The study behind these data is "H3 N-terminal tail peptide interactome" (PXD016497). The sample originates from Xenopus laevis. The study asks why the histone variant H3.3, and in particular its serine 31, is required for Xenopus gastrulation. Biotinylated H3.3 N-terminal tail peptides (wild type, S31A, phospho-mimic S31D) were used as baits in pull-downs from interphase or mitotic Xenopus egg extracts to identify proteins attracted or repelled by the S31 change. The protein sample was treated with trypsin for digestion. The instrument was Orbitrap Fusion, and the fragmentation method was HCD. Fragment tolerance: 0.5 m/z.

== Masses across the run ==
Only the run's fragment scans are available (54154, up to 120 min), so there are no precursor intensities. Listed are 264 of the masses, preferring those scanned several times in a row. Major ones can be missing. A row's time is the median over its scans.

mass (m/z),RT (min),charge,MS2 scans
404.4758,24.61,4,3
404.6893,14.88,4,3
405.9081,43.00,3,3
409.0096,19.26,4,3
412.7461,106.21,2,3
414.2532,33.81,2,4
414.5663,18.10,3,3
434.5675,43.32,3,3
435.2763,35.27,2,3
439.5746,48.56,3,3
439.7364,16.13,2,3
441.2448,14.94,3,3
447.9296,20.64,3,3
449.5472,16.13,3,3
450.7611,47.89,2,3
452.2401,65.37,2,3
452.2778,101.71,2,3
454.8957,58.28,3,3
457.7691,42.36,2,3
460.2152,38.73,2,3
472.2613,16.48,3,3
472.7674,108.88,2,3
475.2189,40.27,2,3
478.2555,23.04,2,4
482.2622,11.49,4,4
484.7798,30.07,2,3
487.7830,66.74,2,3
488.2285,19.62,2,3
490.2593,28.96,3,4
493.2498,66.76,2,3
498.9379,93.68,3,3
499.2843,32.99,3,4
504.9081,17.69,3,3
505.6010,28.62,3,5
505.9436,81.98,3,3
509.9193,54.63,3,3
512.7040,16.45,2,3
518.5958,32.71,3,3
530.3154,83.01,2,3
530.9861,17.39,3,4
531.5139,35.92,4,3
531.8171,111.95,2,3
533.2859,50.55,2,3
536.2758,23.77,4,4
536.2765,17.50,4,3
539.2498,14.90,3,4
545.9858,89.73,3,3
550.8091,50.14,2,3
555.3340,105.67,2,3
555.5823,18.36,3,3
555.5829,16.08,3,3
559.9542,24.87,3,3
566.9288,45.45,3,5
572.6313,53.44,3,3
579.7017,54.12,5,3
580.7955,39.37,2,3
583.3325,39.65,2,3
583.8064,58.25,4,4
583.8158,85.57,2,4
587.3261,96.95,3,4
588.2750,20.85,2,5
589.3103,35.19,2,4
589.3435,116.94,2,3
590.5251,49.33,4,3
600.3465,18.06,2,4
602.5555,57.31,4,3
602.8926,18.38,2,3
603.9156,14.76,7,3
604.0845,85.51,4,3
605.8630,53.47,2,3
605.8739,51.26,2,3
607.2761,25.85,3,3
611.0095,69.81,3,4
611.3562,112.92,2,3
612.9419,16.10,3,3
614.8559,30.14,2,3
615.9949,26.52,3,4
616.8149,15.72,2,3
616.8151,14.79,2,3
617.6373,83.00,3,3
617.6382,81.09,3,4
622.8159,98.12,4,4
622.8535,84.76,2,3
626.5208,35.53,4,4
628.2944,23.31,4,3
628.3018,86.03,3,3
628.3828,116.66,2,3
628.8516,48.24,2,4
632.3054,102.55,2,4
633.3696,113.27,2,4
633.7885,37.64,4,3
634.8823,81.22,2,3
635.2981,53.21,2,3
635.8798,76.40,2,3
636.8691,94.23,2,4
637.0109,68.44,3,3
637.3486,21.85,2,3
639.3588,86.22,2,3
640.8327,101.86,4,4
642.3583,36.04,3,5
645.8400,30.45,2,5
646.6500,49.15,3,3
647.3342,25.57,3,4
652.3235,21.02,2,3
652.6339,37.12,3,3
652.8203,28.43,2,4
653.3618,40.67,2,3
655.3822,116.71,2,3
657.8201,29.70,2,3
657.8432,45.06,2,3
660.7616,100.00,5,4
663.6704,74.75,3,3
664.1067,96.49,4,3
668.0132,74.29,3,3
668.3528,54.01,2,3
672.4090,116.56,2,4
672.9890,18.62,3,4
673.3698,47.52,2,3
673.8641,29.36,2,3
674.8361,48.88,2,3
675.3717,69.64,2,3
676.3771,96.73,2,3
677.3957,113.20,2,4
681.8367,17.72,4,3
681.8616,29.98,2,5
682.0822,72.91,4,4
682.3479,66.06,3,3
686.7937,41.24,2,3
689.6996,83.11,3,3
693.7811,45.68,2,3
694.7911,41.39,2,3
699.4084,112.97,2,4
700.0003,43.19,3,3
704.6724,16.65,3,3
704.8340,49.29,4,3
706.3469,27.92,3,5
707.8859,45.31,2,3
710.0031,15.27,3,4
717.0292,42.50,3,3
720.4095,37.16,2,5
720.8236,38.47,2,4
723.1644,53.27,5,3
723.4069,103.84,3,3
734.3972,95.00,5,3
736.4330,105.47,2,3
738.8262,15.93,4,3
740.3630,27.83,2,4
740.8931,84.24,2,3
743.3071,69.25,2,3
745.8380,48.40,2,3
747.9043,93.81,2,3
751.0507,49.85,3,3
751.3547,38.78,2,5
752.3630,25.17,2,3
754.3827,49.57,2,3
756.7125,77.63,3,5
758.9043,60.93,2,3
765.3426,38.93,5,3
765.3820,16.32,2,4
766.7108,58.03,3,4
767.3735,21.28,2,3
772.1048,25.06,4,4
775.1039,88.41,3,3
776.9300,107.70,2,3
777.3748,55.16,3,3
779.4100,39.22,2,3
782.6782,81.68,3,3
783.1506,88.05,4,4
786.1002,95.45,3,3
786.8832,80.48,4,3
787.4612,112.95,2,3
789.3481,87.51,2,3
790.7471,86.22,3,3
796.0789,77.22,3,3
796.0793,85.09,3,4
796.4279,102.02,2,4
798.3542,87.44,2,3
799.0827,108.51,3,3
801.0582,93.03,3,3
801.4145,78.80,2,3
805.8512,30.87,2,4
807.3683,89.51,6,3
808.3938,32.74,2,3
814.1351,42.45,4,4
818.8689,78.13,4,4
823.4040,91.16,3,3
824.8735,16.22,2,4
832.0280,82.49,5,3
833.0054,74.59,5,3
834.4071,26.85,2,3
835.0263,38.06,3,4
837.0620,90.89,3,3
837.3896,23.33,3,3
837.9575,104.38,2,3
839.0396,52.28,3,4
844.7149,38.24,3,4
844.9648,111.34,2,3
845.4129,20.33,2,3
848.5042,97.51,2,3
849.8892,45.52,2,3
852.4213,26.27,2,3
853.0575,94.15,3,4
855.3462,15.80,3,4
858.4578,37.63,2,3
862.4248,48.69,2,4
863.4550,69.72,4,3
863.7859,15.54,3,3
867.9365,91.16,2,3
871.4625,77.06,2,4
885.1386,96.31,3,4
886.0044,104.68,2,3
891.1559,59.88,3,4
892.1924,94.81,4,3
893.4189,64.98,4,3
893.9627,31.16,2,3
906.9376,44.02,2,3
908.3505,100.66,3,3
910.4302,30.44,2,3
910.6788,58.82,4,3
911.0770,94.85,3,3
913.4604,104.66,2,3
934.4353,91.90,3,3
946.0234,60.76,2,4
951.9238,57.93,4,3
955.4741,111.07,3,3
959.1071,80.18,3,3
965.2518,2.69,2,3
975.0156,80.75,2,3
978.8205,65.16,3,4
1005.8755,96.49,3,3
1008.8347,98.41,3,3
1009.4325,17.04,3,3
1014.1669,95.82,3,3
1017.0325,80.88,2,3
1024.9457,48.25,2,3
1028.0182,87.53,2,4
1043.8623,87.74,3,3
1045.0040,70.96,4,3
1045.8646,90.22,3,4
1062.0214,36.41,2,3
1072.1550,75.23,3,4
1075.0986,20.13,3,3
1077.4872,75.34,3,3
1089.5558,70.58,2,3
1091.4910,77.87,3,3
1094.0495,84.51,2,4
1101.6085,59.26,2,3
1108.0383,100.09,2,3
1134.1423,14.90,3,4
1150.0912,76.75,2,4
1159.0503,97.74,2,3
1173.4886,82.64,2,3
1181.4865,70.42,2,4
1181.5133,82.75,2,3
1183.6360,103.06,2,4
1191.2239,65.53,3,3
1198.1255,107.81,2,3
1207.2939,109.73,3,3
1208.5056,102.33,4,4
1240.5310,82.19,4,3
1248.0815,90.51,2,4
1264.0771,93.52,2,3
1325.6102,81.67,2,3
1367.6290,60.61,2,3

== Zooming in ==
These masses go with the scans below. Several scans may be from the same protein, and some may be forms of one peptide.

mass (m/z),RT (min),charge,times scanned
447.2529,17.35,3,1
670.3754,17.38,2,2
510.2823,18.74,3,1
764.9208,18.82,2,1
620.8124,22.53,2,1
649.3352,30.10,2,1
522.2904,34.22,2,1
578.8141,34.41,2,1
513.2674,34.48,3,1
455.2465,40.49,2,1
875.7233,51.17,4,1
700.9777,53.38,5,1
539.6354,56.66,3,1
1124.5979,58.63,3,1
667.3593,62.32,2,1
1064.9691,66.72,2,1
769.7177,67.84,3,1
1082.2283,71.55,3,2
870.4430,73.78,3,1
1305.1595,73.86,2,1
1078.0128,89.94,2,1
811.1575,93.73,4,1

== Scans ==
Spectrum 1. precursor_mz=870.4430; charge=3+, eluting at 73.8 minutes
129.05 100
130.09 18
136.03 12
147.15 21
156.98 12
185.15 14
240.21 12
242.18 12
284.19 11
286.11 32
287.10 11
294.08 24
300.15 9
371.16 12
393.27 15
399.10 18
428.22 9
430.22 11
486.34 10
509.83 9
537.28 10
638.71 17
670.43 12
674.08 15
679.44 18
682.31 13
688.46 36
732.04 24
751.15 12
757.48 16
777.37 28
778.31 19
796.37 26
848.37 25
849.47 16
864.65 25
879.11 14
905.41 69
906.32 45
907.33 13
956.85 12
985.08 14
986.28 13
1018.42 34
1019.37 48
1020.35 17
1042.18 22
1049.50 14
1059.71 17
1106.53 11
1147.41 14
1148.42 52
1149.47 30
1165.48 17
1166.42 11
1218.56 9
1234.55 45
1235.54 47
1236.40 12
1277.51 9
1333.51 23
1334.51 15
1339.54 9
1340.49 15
Matches:
1) VGELKDDDFEKVSELGAGNGGVVFK (99%)
Protein: Dual specificity mitogen-activated protein kinase kinase 1 (map2k1, Q05116)
Peak annotations: a2 or y1-H2O at 129.05, y1 at 147.15, b2 at 156.98, b3 at 286.11, y2 at 294.08, a4 at 371.16, y3 at 393.27, b4 at 399.10, y11++ at 509.83, b11++ at 638.71, b12-H2O++ at 679.44, b12++ at 688.46, y8 at 777.37, b14++ or y16++ at 796.37, y9 at 848.37, y9 iso1 at 849.47, precursor-H2O+++ at 864.65, y10 at 905.41, y10 iso1 at 906.32, y11 at 1018.42, b9 at 1019.37, b9 iso1 at 1020.35, y20++ at 1042.18, b21++ at 1059.71, y21++ at 1106.53, y12 at 1147.41, b10 at 1148.42, b10 iso1 at 1149.47, y13 at 1234.55, y14 at 1333.51, y14 iso1 at 1334.51

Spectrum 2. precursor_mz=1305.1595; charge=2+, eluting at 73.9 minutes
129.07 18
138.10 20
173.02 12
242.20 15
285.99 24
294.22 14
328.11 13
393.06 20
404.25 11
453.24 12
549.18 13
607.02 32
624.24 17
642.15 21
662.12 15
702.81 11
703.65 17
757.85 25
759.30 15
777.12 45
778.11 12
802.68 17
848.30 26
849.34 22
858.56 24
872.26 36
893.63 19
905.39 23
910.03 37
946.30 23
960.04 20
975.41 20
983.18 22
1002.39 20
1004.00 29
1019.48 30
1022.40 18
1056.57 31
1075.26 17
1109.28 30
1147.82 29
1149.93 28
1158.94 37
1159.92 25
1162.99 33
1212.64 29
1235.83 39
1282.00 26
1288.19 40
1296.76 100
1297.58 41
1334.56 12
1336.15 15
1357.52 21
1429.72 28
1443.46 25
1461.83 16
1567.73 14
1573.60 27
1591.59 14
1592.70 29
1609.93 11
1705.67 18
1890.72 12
Same neutral mass as scan 1, at another charge and at about the same time. Recurring here: scan 1's b3, b9, y2, y3, y8, y9 and y10.
Matches:
1) VGELKDDDFEKVSELGAGNGGVVFK (99%)
Protein: Dual specificity mitogen-activated protein kinase kinase 1 (map2k1, Q05116)
Peak annotations: a2 or y1-H2O at 129.07, b3 at 285.99, y2 at 294.22, y3 at 393.06, y5 at 549.18, b6-H2O at 624.24, b6 at 642.15, y8-H2O at 759.30, y8 at 777.12, y8 iso1 at 778.11, y9 at 848.30, b8 at 872.26, y10 at 905.39, b9-NH3 at 1002.39, b9 at 1019.48, b22++ at 1109.28, b23++ at 1158.94, y22++ at 1162.99, b12-H2O at 1357.52, y15 at 1461.83, b14-H2O at 1573.60, b14 at 1591.59

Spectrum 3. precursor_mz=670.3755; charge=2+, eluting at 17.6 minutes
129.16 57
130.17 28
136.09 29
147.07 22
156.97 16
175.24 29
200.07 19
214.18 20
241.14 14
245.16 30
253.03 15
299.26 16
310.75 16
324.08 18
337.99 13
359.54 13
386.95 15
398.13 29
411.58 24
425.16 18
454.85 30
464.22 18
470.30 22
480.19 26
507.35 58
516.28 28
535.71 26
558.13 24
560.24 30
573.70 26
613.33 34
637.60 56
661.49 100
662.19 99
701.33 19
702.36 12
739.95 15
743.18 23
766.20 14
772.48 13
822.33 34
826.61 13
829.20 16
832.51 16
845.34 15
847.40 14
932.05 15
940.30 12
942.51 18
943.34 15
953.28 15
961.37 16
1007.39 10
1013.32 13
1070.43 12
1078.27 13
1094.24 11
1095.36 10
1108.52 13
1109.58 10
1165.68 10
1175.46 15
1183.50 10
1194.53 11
Matches:
1) RLQPGTEAVVGGR (99%)
Protein: Methylosome subunit pICln (clns1a, P54106)
Peak annotations: a1 at 129.16, y1-H2O at 156.97, y1 at 175.24, b2-NH3 at 253.03, b3 at 398.13, y11++ at 535.71, y6 at 558.13, precursor-H2O++ at 661.49, precursor-NH3++ at 662.19, y9 at 845.34, y10 at 942.51, y11 at 1070.43, b11 at 1108.52, b11 iso1 at 1109.58, b12 at 1165.68, y12 at 1183.50

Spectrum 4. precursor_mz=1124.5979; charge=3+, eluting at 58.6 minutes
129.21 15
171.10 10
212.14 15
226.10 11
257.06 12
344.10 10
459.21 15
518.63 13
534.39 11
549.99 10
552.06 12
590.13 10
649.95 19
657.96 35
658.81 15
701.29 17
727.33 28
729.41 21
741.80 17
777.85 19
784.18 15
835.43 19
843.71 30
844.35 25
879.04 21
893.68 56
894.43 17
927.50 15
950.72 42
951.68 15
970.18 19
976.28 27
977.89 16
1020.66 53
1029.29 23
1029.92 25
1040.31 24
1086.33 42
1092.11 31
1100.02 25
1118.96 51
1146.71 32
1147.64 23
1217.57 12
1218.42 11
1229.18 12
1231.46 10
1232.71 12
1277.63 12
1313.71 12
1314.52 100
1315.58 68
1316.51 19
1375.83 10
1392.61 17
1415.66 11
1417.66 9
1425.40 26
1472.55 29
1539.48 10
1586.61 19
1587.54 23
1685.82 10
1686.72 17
Matches:
1) KKPTPIQLNPNPEGTAVNGTPTAETNLEALQK (90%)
Protein: Dual specificity mitogen-activated protein kinase kinase 1 (map2k1, Q05116)
Peak annotations: b2++ at 129.21, b2 at 257.06, y4 at 459.21, b5 at 552.06, y12++ at 657.96, y6 at 701.29, b13++ at 729.41, b16++ at 844.35, y17++ at 879.04, b17++ at 893.68, b18++ at 950.72, b19-H2O++ at 970.18, b9 or b20-H2O++ at 1020.66, b20++ at 1029.92, y11 at 1217.57, y11 iso1 at 1218.42, b11 at 1231.46, y12 at 1314.52, y12 iso1 at 1315.58, b27++ at 1392.61, y13 at 1415.66, y14 at 1472.55, y15 at 1586.61, y15 iso1 at 1587.54, y16 at 1685.82, b16 at 1686.72

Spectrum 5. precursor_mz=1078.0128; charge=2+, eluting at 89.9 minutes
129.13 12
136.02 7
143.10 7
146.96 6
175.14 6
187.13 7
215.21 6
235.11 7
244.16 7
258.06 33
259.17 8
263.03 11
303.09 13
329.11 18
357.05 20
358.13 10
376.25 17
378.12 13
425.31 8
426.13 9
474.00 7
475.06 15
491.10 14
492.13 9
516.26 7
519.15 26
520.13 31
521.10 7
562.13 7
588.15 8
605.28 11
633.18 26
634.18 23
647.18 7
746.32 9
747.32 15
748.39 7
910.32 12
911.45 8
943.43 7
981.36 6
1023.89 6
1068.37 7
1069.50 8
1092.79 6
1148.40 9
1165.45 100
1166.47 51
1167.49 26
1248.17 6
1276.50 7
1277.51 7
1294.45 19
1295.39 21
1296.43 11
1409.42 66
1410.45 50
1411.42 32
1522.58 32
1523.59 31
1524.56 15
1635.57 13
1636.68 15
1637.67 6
Matches:
1) AADVYLIDEPSAYLDSEQR (99%)
Protein: ATP-binding cassette sub-family E member 1 (abce1.S, Q7ZWZ3)
Peak annotations: immonium Y at 136.02, b2 at 143.10, y1 at 175.14, b3 at 258.06, y2 at 303.09, a4 at 329.11, b4 at 357.05, y4 at 519.15, b5 at 520.13, b5 iso1 at 521.10, a6 at 605.28, b6 at 633.18, y5 at 634.18, b7 at 746.32, y6 at 747.32, y6 iso1 at 748.39, y7 at 910.32, y7 iso1 at 911.45, y8 at 981.36, y9 at 1068.37, y10-NH3 at 1148.40, y10 at 1165.45, y10 iso1 at 1166.47, y11-H2O at 1276.50, y11 at 1294.45, y12 at 1409.42, y12 iso1 at 1410.45, y13 at 1522.58, y13 iso1 at 1523.59, y14 at 1635.57, b15 at 1636.68, b15 iso1 at 1637.67

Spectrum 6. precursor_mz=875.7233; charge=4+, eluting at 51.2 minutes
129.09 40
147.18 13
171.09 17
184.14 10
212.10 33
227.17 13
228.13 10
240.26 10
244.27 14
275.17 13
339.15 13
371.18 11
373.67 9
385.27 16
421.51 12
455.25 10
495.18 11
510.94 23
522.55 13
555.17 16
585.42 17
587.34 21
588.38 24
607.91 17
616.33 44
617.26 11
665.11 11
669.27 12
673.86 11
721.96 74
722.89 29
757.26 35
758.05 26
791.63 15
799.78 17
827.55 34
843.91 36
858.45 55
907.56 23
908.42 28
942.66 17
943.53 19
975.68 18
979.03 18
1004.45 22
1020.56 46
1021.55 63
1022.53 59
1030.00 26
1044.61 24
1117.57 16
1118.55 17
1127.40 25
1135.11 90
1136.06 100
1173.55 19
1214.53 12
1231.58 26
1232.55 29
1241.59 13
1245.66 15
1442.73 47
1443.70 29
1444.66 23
Compared with scan 4, the neutral mass is about 128.09 Da heavier. Shared peaks include that scan's b11, b16++ and b20++. Moved by the same mass, divided by the ion's charge: scan 4's y4 to 587.34 (y5 here), y12 to 1442.73 (y13 here), y12++ to 721.96 (y13++ here).
Matches:
1) KKPTPIQLNPNPEGTAVNGTPTAETNLEALQKK (99%)
Protein: Dual specificity mitogen-activated protein kinase kinase 1 (map2k1, Q05116)
Peak annotations: y1-H2O or b2++ at 129.09, y1 at 147.18, y2 at 275.17, y3-H2O at 385.27, b4 at 455.25, b9++ at 510.94, y5 at 587.34, b11++ at 616.33, y13++ at 721.96, y22+++ at 757.26, y24+++ at 827.55, b16++ at 843.91, y16++ at 858.45, y17++ at 907.56, y8 at 943.53, b19++ at 979.03, b9 at 1020.56, b20++ at 1030.00, y9 at 1044.61, b10 at 1117.57, y22++ at 1135.11, y10 at 1173.55, b11 at 1231.58, y13 at 1442.73, y13 iso1 at 1443.70

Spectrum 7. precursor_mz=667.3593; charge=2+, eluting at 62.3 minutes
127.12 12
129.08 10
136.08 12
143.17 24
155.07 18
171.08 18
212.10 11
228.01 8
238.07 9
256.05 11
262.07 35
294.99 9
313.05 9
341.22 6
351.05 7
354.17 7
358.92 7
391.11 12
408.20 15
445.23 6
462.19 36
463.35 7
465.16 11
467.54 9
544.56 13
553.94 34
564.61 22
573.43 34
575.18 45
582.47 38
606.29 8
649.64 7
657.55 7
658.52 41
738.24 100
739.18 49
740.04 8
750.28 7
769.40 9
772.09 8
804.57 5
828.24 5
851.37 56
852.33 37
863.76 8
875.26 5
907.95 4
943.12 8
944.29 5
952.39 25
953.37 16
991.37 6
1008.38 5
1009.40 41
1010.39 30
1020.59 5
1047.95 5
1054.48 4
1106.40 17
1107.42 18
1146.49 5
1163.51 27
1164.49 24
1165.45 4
Matches:
1) GLGPGTLYIAESR (99%)
Protein: Methylosome subunit pICln (clns1a, P54106)
Peak annotations: immonium Y at 136.08, a2 at 143.17, b2 at 171.08, b3 at 228.01, y2 at 262.07, a5 at 354.17, y3 at 391.11, y4-NH3 at 445.23, y4 at 462.19, y4 iso1 at 463.35, b6-H2O at 465.16, y10++ at 553.94, y5 at 575.18, y11++ at 582.47, precursor-H2O++ at 658.52, y6 at 738.24, y6 iso1 at 739.18, y7 at 851.37, y7 iso1 at 852.33, y8 at 952.39, y8 iso1 at 953.37, y9-H2O at 991.37, y9 at 1009.40, y9 iso1 at 1010.39, b11-H2O at 1054.48, y10 at 1106.40, y11-NH3 at 1146.49, y11 at 1163.51, y11 iso1 at 1164.49

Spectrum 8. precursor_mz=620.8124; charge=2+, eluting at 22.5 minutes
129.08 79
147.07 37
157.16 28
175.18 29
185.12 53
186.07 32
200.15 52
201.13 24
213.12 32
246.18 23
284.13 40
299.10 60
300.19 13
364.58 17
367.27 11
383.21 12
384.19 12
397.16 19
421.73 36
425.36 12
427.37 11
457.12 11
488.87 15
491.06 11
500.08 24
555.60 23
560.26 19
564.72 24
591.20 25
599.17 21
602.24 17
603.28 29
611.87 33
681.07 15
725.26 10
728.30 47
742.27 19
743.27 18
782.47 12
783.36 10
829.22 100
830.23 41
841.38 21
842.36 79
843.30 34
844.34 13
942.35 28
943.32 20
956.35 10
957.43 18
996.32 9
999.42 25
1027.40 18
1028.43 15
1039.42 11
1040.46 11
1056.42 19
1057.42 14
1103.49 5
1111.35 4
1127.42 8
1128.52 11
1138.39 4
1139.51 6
Matches:
1) LANISDDDLHK (99%)
Protein: Arginine--tRNA ligase, cytoplasmic (rars1.S, A0A1L8GVE9)
Peak annotations: y1-H2O at 129.08, y1 at 147.07, a2 at 157.16, b2 at 185.12, y2 at 284.13, b3 at 299.10, y3 at 397.16, precursor-H2O++ at 611.87, y6-NH3 at 725.26, y6 at 742.27, y7 at 829.22, y7 iso1 at 830.23, y8 at 942.35, y8 iso1 at 943.32, b9 at 957.43, y9-NH3 at 1039.42, y9 at 1056.42, y9 iso1 at 1057.42, y10 at 1127.42

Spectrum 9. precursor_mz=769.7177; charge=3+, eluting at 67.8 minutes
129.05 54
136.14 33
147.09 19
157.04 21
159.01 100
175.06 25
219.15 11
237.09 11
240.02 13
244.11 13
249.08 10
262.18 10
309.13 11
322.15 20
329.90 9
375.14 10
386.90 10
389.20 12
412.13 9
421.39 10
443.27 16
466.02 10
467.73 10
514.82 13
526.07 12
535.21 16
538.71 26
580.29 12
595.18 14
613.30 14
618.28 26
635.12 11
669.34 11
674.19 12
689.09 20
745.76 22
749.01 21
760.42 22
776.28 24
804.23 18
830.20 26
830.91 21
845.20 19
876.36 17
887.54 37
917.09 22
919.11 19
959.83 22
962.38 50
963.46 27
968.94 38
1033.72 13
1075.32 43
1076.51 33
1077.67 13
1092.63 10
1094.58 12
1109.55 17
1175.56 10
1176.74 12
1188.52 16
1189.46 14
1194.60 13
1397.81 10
Matches:
1) ALWYNNDNQILSAADDKTVR (99%)
Protein: Serine-threonine kinase receptor-associated protein (XELAEV_18019685mg, A0A974D7Z3)
Peak annotations: immonium Y at 136.14, a2 or y1-H2O at 157.04, immonium W at 159.01, y1 at 175.06, y3 at 375.14, y10++ at 538.71, y11++ at 595.18, y5 at 618.28, y7 at 804.23, y15++ at 830.20, b15++ at 845.20, y16++ at 887.54, y9 at 962.38, y9 iso1 at 963.46, y17++ at 968.94, y10 at 1075.32, y10 iso1 at 1076.51, y11 at 1188.52, y11 iso1 at 1189.46

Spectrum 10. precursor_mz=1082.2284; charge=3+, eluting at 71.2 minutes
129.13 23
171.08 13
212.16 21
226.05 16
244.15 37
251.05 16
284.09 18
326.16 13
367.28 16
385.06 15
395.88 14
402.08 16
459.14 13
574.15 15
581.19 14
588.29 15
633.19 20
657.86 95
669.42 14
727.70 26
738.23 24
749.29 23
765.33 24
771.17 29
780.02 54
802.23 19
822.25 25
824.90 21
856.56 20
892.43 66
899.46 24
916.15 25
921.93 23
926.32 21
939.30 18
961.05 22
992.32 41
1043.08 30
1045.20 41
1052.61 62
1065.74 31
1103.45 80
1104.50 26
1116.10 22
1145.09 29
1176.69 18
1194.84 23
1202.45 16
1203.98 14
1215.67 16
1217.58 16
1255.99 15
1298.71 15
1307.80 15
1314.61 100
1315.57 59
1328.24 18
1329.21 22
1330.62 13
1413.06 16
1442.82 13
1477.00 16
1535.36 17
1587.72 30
Compared with scan 4, the neutral mass is about 127.11 Da lighter. Shared peaks include that scan's y4, y11, y12 and y12++. Moved by the same mass, divided by the ion's charge: that scan's b27++ to 1329.21 (b26++ here).
Matches:
1) KPTPIQLNPNPEGTAVN(+0.98)GTPTAETNLEALQK (80%)
Protein: Dual specificity mitogen-activated protein kinase kinase 1 (map2k1, Q05116), if the peptide is right
Peak annotations: b2 at 226.05, y4 at 459.14, y5 at 588.29, y12++ at 657.86, b15++ at 780.02, b8 at 892.43, y8-NH3 at 899.46, y9 at 1045.20, b10 at 1103.45, b10 iso1 at 1104.50, b24++ at 1215.67, y11 at 1217.58, y12 at 1314.61, y12 iso1 at 1315.57, b26++ at 1329.21, y15 at 1587.72

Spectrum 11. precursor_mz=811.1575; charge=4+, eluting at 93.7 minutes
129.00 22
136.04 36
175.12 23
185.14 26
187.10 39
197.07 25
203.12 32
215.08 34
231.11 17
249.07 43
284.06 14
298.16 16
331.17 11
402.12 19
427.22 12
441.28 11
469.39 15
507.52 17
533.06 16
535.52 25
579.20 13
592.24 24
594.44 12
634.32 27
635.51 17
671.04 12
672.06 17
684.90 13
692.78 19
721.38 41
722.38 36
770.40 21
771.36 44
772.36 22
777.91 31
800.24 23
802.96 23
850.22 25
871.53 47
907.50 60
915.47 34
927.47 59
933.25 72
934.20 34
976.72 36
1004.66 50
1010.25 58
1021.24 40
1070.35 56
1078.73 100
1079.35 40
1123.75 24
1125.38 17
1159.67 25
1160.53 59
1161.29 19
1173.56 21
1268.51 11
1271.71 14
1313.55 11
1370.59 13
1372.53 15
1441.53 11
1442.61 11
Matches:
1) LTTEGQATLERLENMLGNSIGNQHTMAGVR (99%)
Protein: a variant or close relative of Methylosome subunit pICln (clns1a, P54106)
Peak annotations: y1 at 175.12, a2 at 187.10, b2-H2O at 197.07, b2 at 215.08, b3-H2O at 298.16, y3 at 331.17, y4 at 402.12, b4-H2O at 427.22, y6 at 634.32, y13++ at 692.78, y14++ at 721.38, y7 at 771.36, y7 iso1 at 772.36, y15++ at 777.91, y24+++ at 871.53, b9 at 915.47, y26+++ at 933.25, y28+++ at 1010.25, y19++ or b19-H2O++ at 1021.24, y10 at 1070.35, b12 at 1313.55, y25++ at 1370.59, y14 at 1441.53, y14 iso1 at 1442.61

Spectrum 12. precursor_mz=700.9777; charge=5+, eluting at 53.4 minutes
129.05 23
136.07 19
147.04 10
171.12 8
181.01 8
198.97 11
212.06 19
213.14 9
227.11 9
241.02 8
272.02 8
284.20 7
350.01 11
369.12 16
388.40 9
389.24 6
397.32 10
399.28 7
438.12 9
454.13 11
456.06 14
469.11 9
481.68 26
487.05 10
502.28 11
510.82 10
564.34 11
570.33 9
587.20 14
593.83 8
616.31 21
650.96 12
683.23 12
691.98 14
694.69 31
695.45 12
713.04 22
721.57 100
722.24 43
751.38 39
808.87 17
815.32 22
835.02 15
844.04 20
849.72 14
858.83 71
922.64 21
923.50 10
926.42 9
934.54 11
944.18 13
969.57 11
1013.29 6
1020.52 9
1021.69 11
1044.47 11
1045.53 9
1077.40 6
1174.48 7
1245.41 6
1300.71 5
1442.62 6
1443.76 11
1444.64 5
Relative to scan 6, this peptide measures about 0.99 Da heavier. Recurring here: that scan's b9, b9++, b11++, b16++, y1, y5, y13++ and y16++.
Matches:
1) KKPTPIQLNPNPEGTAVNGTPTAETN(+0.98)LEALQKK (75%)
2) KKPTPIQLNPNPEGTAVN(+0.98)GTPTAETNLEALQKK (10%)
These differ only in where the modification sits.
Protein: Dual specificity mitogen-activated protein kinase kinase 1 (map2k1, Q05116)
Peak annotations for the leading candidate: y1-H2O or b2++ at 129.05, y1 at 147.04, b7++ at 397.32, b8++ at 454.13, b9++ at 510.82, y5-NH3 at 570.33, y5 at 587.20, b11++ at 616.31, y13++ at 722.24, b16-H2O++ at 835.02, b16++ at 844.04, y16++ at 858.83, y18-H2O++ at 934.54, b9 at 1020.52, y10 at 1174.48, a12 at 1300.71, y13 at 1443.76, y13 iso1 at 1444.64

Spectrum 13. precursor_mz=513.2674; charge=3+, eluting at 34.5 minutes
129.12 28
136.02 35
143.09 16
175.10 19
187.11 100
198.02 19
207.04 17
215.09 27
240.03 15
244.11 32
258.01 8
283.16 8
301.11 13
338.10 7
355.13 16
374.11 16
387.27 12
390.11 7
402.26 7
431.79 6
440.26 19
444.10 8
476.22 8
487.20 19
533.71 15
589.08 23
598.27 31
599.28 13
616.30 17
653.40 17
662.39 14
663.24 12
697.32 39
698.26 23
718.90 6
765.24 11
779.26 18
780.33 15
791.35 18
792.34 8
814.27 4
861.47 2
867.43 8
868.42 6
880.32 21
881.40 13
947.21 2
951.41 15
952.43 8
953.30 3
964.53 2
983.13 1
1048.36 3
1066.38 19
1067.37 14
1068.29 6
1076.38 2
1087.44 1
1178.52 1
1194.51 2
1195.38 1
Matches:
1) TLEQDATYEIAKR (99%)
Protein: DNA ligase 1 (lig1, P51892)
Peak annotations: immonium Y at 136.02, y1 at 175.10, a2 at 187.11, b2 at 215.09, y4++ at 244.11, y3 at 374.11, y6++ at 390.11, y7-H2O++ at 431.79, a4 at 444.10, y8++ at 476.22, y4 at 487.20, y9++ at 533.71, y10++ or y5-H2O at 598.27, y5 at 616.30, y11-H2O++ at 653.40, y11++ at 662.39, y12++ at 718.90, y6 at 779.26, y7 at 880.32, y7 iso1 at 881.40, y8 at 951.41, y8 iso1 at 952.43, y9-H2O at 1048.36, y9 at 1066.38, y9 iso1 at 1067.37, y10 at 1194.51, y10 iso1 at 1195.38

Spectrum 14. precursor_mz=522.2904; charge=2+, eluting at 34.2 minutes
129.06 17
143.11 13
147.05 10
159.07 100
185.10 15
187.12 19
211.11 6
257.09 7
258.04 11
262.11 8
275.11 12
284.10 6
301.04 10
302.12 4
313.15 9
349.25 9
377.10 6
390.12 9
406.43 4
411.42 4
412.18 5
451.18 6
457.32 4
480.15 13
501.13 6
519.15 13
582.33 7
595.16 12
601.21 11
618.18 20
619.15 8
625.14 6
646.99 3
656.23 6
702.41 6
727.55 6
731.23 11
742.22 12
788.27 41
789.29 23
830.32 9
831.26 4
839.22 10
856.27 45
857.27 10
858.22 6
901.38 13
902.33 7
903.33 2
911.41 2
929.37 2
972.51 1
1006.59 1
Matches:
1) AALGLVEDQK (99%)
Protein: DNA ligase 1 (lig1, P51892)
Peak annotations: y1-H2O at 129.06, b2 at 143.11, y1 at 147.05, y2-H2O at 257.09, y2-NH3 at 258.04, y2 at 275.11, b4 at 313.15, y3 at 390.12, y8++ at 451.18, y4-H2O at 501.13, y4 at 519.15, y5-NH3 at 601.21, y5 at 618.18, y5 iso1 at 619.15, y6 at 731.23, y7 at 788.27, y7 iso1 at 789.29, y8 at 901.38, y8 iso1 at 902.33, y9 at 972.51

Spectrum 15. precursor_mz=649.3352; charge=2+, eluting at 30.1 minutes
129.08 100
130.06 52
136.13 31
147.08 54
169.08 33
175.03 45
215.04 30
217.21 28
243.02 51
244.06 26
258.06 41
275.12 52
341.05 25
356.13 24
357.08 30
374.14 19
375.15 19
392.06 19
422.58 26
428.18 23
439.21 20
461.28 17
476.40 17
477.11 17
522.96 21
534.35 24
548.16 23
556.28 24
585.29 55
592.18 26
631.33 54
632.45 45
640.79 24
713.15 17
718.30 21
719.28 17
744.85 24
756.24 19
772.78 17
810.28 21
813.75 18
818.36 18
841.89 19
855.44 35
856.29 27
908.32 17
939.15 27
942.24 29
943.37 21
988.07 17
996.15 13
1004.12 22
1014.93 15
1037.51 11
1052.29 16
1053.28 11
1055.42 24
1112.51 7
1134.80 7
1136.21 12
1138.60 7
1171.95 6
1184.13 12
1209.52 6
Matches:
1) LEISPSESNPPK (95%)
Protein: DNA ligase 1 (lig1, P51892)
Peak annotations: y1-H2O at 129.08, y1 at 147.08, a2 at 215.04, b2 at 243.02, y3 at 341.05, b3 at 356.13, y8++ at 428.18, b7 at 756.24, y8 at 855.44, y9 at 942.24, y9 iso1 at 943.37, y10-H2O or b10-NH3 at 1037.51, y10 at 1055.42

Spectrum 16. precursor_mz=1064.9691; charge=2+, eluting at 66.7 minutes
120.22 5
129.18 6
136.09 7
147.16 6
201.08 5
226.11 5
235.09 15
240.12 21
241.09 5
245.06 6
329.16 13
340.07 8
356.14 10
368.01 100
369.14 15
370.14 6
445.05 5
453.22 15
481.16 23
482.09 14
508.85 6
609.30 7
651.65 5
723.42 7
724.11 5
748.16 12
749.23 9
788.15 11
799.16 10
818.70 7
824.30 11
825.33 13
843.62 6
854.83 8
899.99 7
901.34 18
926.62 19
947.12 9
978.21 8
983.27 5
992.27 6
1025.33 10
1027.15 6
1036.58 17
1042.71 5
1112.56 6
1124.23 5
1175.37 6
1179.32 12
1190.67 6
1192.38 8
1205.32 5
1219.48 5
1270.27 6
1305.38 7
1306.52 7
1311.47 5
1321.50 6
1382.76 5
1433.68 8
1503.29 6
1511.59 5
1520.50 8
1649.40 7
Matches:
1) (-17.03)-QQQIQNTSSTEKAEEDFY (99%)
Protein: DNA ligase 1 (lig1, P51892)
Peak annotations: immonium Y at 136.09, b2 at 240.12, y2 at 329.16, a3 at 340.07, b3 at 368.01, b3 iso1 at 369.14, a4 at 453.22, b4 at 481.16, b5 at 609.30, b6 at 723.42, b7 at 824.30, y14++ at 825.33, y7 at 901.34, y11 at 1305.38, y11 iso1 at 1306.52, y13 at 1520.50

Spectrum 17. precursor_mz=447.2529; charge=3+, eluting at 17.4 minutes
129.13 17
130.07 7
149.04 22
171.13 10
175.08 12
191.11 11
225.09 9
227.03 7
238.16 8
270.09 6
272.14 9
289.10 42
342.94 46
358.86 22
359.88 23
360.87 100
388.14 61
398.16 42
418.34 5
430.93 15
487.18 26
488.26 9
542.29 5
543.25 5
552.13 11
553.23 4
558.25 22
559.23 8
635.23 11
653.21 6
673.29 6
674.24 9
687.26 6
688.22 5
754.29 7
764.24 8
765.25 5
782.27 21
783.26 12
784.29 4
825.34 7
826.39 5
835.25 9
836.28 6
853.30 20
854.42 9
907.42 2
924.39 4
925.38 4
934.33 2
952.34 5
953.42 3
The same neutral mass as scan 3, in a different charge state and at about the same time. Recurring here: scan 3's b3, y1 and y6.
Matches:
1) RLQPGTEAVVGGR (99%)
Protein: Methylosome subunit pICln (clns1a, P54106)
Peak annotations: a1 at 129.13, y1 at 175.08, b2 at 270.09, y3-NH3 at 272.14, y3 at 289.10, y4 at 388.14, b3 at 398.16, b8-H2O++ at 418.34, y5 at 487.18, y5 iso1 at 488.26, b5 at 552.13, b5 iso1 at 553.23, y6 at 558.25, y6 iso1 at 559.23, b6 at 653.21, y7 at 687.26, b7 at 782.27, b7 iso1 at 783.26, b8 at 853.30, b8 iso1 at 854.42, y10-H2O at 924.39, b9-H2O at 934.33, b9 at 952.34, b9 iso1 at 953.42

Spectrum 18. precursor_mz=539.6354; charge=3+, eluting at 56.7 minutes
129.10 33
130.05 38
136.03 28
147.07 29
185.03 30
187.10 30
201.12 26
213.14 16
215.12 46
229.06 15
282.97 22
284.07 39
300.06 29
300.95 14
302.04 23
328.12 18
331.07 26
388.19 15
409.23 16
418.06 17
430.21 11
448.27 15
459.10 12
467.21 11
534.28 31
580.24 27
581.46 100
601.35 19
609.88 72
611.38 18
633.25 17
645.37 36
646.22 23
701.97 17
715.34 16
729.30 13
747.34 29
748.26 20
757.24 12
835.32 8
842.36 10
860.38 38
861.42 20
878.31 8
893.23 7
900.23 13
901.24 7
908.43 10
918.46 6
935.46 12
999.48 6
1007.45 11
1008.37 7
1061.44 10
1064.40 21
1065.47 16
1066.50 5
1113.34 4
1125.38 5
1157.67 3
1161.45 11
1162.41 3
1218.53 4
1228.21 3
Matches:
1) VDIAGPGFINVHLHK (99%)
Protein: Arginine--tRNA ligase, cytoplasmic (rars1.S, A0A1L8GVE9)
Peak annotations: y1-H2O at 129.10, y1-NH3 at 130.05, y1 at 147.07, a2 at 187.10, b2 at 215.12, y2 at 284.07, a3 at 300.06, b3 at 328.12, y4 at 534.28, y10++ at 581.46, y11++ at 609.88, y5 at 633.25, y12++ at 645.37, y13++ at 701.97, y6-H2O at 729.30, y6 at 747.34, b8 at 757.24, y7 at 860.38, y7 iso1 at 861.42, y8 at 1007.45, y8 iso1 at 1008.37, y9 at 1064.40, y9 iso1 at 1065.47, y10 at 1161.45, y10 iso1 at 1162.41, y11 at 1218.53

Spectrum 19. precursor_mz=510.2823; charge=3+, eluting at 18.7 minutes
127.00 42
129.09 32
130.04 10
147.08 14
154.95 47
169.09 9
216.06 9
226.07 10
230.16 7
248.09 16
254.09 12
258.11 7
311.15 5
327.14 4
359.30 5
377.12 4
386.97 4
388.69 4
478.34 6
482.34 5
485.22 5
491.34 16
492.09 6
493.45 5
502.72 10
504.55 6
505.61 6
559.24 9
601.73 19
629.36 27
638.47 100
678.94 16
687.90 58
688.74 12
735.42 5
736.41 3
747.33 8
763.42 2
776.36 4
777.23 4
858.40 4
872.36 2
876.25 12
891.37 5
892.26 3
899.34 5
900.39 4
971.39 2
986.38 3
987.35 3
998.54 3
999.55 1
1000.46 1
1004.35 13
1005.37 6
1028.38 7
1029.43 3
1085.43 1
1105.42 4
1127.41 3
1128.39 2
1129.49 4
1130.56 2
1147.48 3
Matches:
1) GPVGTILDRKDETK (99%)
Protein: ATP-binding cassette sub-family E member 1 (abce1.S, Q7ZWZ3)
Peak annotations: a2 at 127.00, y1-H2O at 129.09, y1 at 147.08, b2 at 154.95, a3 at 226.07, y2-H2O at 230.16, y2 at 248.09, b3 at 254.09, b4 at 311.15, y6++ at 388.69, y13+++ at 491.34, y4 at 492.09, y8++ at 502.72, y9++ at 559.24, y11-H2O++ at 629.36, y11++ at 638.47, y12-H2O++ at 678.94, y12++ at 687.90, b8-H2O at 735.42, y6 at 776.36, y7 at 891.37, y7 iso1 at 892.26, y8 at 1004.35, y8 iso1 at 1005.37

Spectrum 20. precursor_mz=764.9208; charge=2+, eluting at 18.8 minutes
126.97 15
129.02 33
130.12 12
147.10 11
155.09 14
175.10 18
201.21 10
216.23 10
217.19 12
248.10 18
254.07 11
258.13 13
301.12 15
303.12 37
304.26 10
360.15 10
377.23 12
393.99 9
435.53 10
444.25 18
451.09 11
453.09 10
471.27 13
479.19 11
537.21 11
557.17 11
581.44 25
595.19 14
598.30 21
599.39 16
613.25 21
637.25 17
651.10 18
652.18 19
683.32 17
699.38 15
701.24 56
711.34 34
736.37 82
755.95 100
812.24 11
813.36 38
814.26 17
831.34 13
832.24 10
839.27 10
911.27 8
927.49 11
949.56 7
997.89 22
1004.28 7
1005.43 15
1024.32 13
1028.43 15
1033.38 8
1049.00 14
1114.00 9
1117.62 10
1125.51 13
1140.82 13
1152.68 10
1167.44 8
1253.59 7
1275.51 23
Same neutral mass as scan 19, in a different charge state and at about the same time. Recurring here: scan 19's b2, b3, y1, y2 and y8.
Matches:
1) GPVGTILDRKDETK (99%)
Protein: ATP-binding cassette sub-family E member 1 (abce1.S, Q7ZWZ3)
Peak annotations: a2 at 126.97, y1-H2O at 129.02, y1 at 147.10, b2 at 155.09, y2 at 248.10, b3 at 254.07, y3-NH3 at 360.15, y3 at 377.23, y13++ at 736.37, precursor-H2O++ at 755.95, y8 at 1004.28, y9 at 1117.62, b11 at 1152.68, a12 at 1253.59, y11 at 1275.51

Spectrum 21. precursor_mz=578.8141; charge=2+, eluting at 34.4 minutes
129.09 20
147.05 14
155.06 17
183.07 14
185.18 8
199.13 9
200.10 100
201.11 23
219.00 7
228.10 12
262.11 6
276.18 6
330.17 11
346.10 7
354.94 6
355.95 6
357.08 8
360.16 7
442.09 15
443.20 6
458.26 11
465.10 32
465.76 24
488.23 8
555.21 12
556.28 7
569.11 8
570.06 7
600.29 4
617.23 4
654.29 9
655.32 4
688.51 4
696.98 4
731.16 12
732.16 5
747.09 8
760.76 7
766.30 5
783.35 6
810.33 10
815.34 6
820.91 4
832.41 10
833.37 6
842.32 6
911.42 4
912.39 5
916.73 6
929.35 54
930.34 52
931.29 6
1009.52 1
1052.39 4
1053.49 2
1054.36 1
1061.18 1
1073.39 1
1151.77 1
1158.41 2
Matches:
1) NIPTNELVEK (99%)
Protein: Arginine--tRNA ligase, cytoplasmic (rars1.S, A0A1L8GVE9)
Peak annotations: y1-H2O at 129.09, y1 at 147.05, a2 at 200.10, b2 at 228.10, y2 at 276.18, y8++ at 465.10, y4 at 488.23, y5-NH3 at 600.29, y5 at 617.23, y6 at 731.16, y6 iso1 at 732.16, y7-NH3 at 815.34, y7 at 832.41, y7 iso1 at 833.37, y8-H2O at 911.42, y8-NH3 at 912.39, y8 at 929.35

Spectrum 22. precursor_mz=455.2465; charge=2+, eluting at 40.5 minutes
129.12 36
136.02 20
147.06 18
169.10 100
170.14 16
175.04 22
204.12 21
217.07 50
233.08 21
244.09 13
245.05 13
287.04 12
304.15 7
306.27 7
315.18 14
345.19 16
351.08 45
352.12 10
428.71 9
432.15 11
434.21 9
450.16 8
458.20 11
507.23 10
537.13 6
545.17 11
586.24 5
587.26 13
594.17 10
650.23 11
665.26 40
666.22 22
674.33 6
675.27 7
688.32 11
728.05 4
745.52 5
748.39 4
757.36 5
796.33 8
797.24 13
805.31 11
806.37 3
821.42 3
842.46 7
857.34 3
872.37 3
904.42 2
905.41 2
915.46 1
Matches:
1) LMASGVFGK (99%)
Protein: DNA ligase 1 (lig1, P51892)
Peak annotations: y1-H2O at 129.12, y1 at 147.06, y2 at 204.12, a2 at 217.07, b2 at 245.05, y3 at 351.08, y3 iso1 at 352.12, a5 or y4-H2O at 432.15, y4 at 450.16, y5 at 507.23, y6 at 594.17, y7 at 665.26, y7 iso1 at 666.22, b7-H2O at 688.32, y8 at 796.33

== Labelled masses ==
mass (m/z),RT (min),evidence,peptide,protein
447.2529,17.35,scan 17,RLQPGTEAVVGGR,clns1a
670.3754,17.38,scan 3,RLQPGTEAVVGGR,clns1a
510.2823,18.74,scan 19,GPVGTILDRKDETK,abce1.S
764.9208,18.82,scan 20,GPVGTILDRKDETK,abce1.S
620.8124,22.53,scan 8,LANISDDDLHK,rars1.S
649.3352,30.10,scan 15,LEISPSESNPPK,lig1
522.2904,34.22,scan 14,AALGLVEDQK,lig1
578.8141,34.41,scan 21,NIPTNELVEK,rars1.S
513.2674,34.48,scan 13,TLEQDATYEIAKR,lig1
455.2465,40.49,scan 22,LMASGVFGK,lig1
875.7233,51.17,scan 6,KKPTPIQLNPNPEGTAVNGTPTAETNLEALQKK,map2k1
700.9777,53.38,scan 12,KKPTPIQLNPNPEGTAVNGTPTAETN(+0.98)LEALQKK (site uncertain),map2k1
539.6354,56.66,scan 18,VDIAGPGFINVHLHK,rars1.S
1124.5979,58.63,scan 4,KKPTPIQLNPNPEGTAVNGTPTAETNLEALQK,map2k1
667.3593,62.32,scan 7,GLGPGTLYIAESR,clns1a
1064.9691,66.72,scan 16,(-17.03)-QQQIQNTSSTEKAEEDFY,lig1
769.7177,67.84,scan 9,ALWYNNDNQILSAADDKTVR,Serine-threonine kinase receptor-associated protein (A0A974D7Z3)
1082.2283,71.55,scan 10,KPTPIQLNPNPEGTAVN(+0.98)GTPTAETNLEALQK (uncertain),"map2k1, if the peptide is right"
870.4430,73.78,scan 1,VGELKDDDFEKVSELGAGNGGVVFK,map2k1
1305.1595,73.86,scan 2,VGELKDDDFEKVSELGAGNGGVVFK,map2k1
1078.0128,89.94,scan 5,AADVYLIDEPSAYLDSEQR,abce1.S
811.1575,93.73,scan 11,LTTEGQATLERLENMLGNSIGNQHTMAGVR,a variant or close relative of clns1a

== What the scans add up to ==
- Scans 1, 2, 4, 6 and 12: 3 peptides of Dual specificity mitogen-activated protein kinase kinase 1 (map2k1, Q05116). These scans cover residues 4-36 and 60-84 of its 395 residues. Scan 10 may belong here too.
- Scans 3, 7, 11 and 17: 3 peptides of Methylosome subunit pICln (clns1a, P54106) or of its close relatives.
- Scans 5, 19 and 20: 2 peptides of ATP-binding cassette sub-family E member 1 (abce1.S, Q7ZWZ3). These scans cover residues 182-195 and 479-497 of its 599 residues.
- Scans 8, 18 and 21: 3 peptides of Arginine--tRNA ligase, cytoplasmic (rars1.S, A0A1L8GVE9). These scans cover residues 144-168 and 547-557 of its 660 residues.
- Scans 13, 14, 15, 16 and 22: 5 peptides of DNA ligase 1 (lig1, P51892). These scans cover residues 198-209, 552-560, 879-891, 1010-1019 and 1053-1070 of its 1070 residues.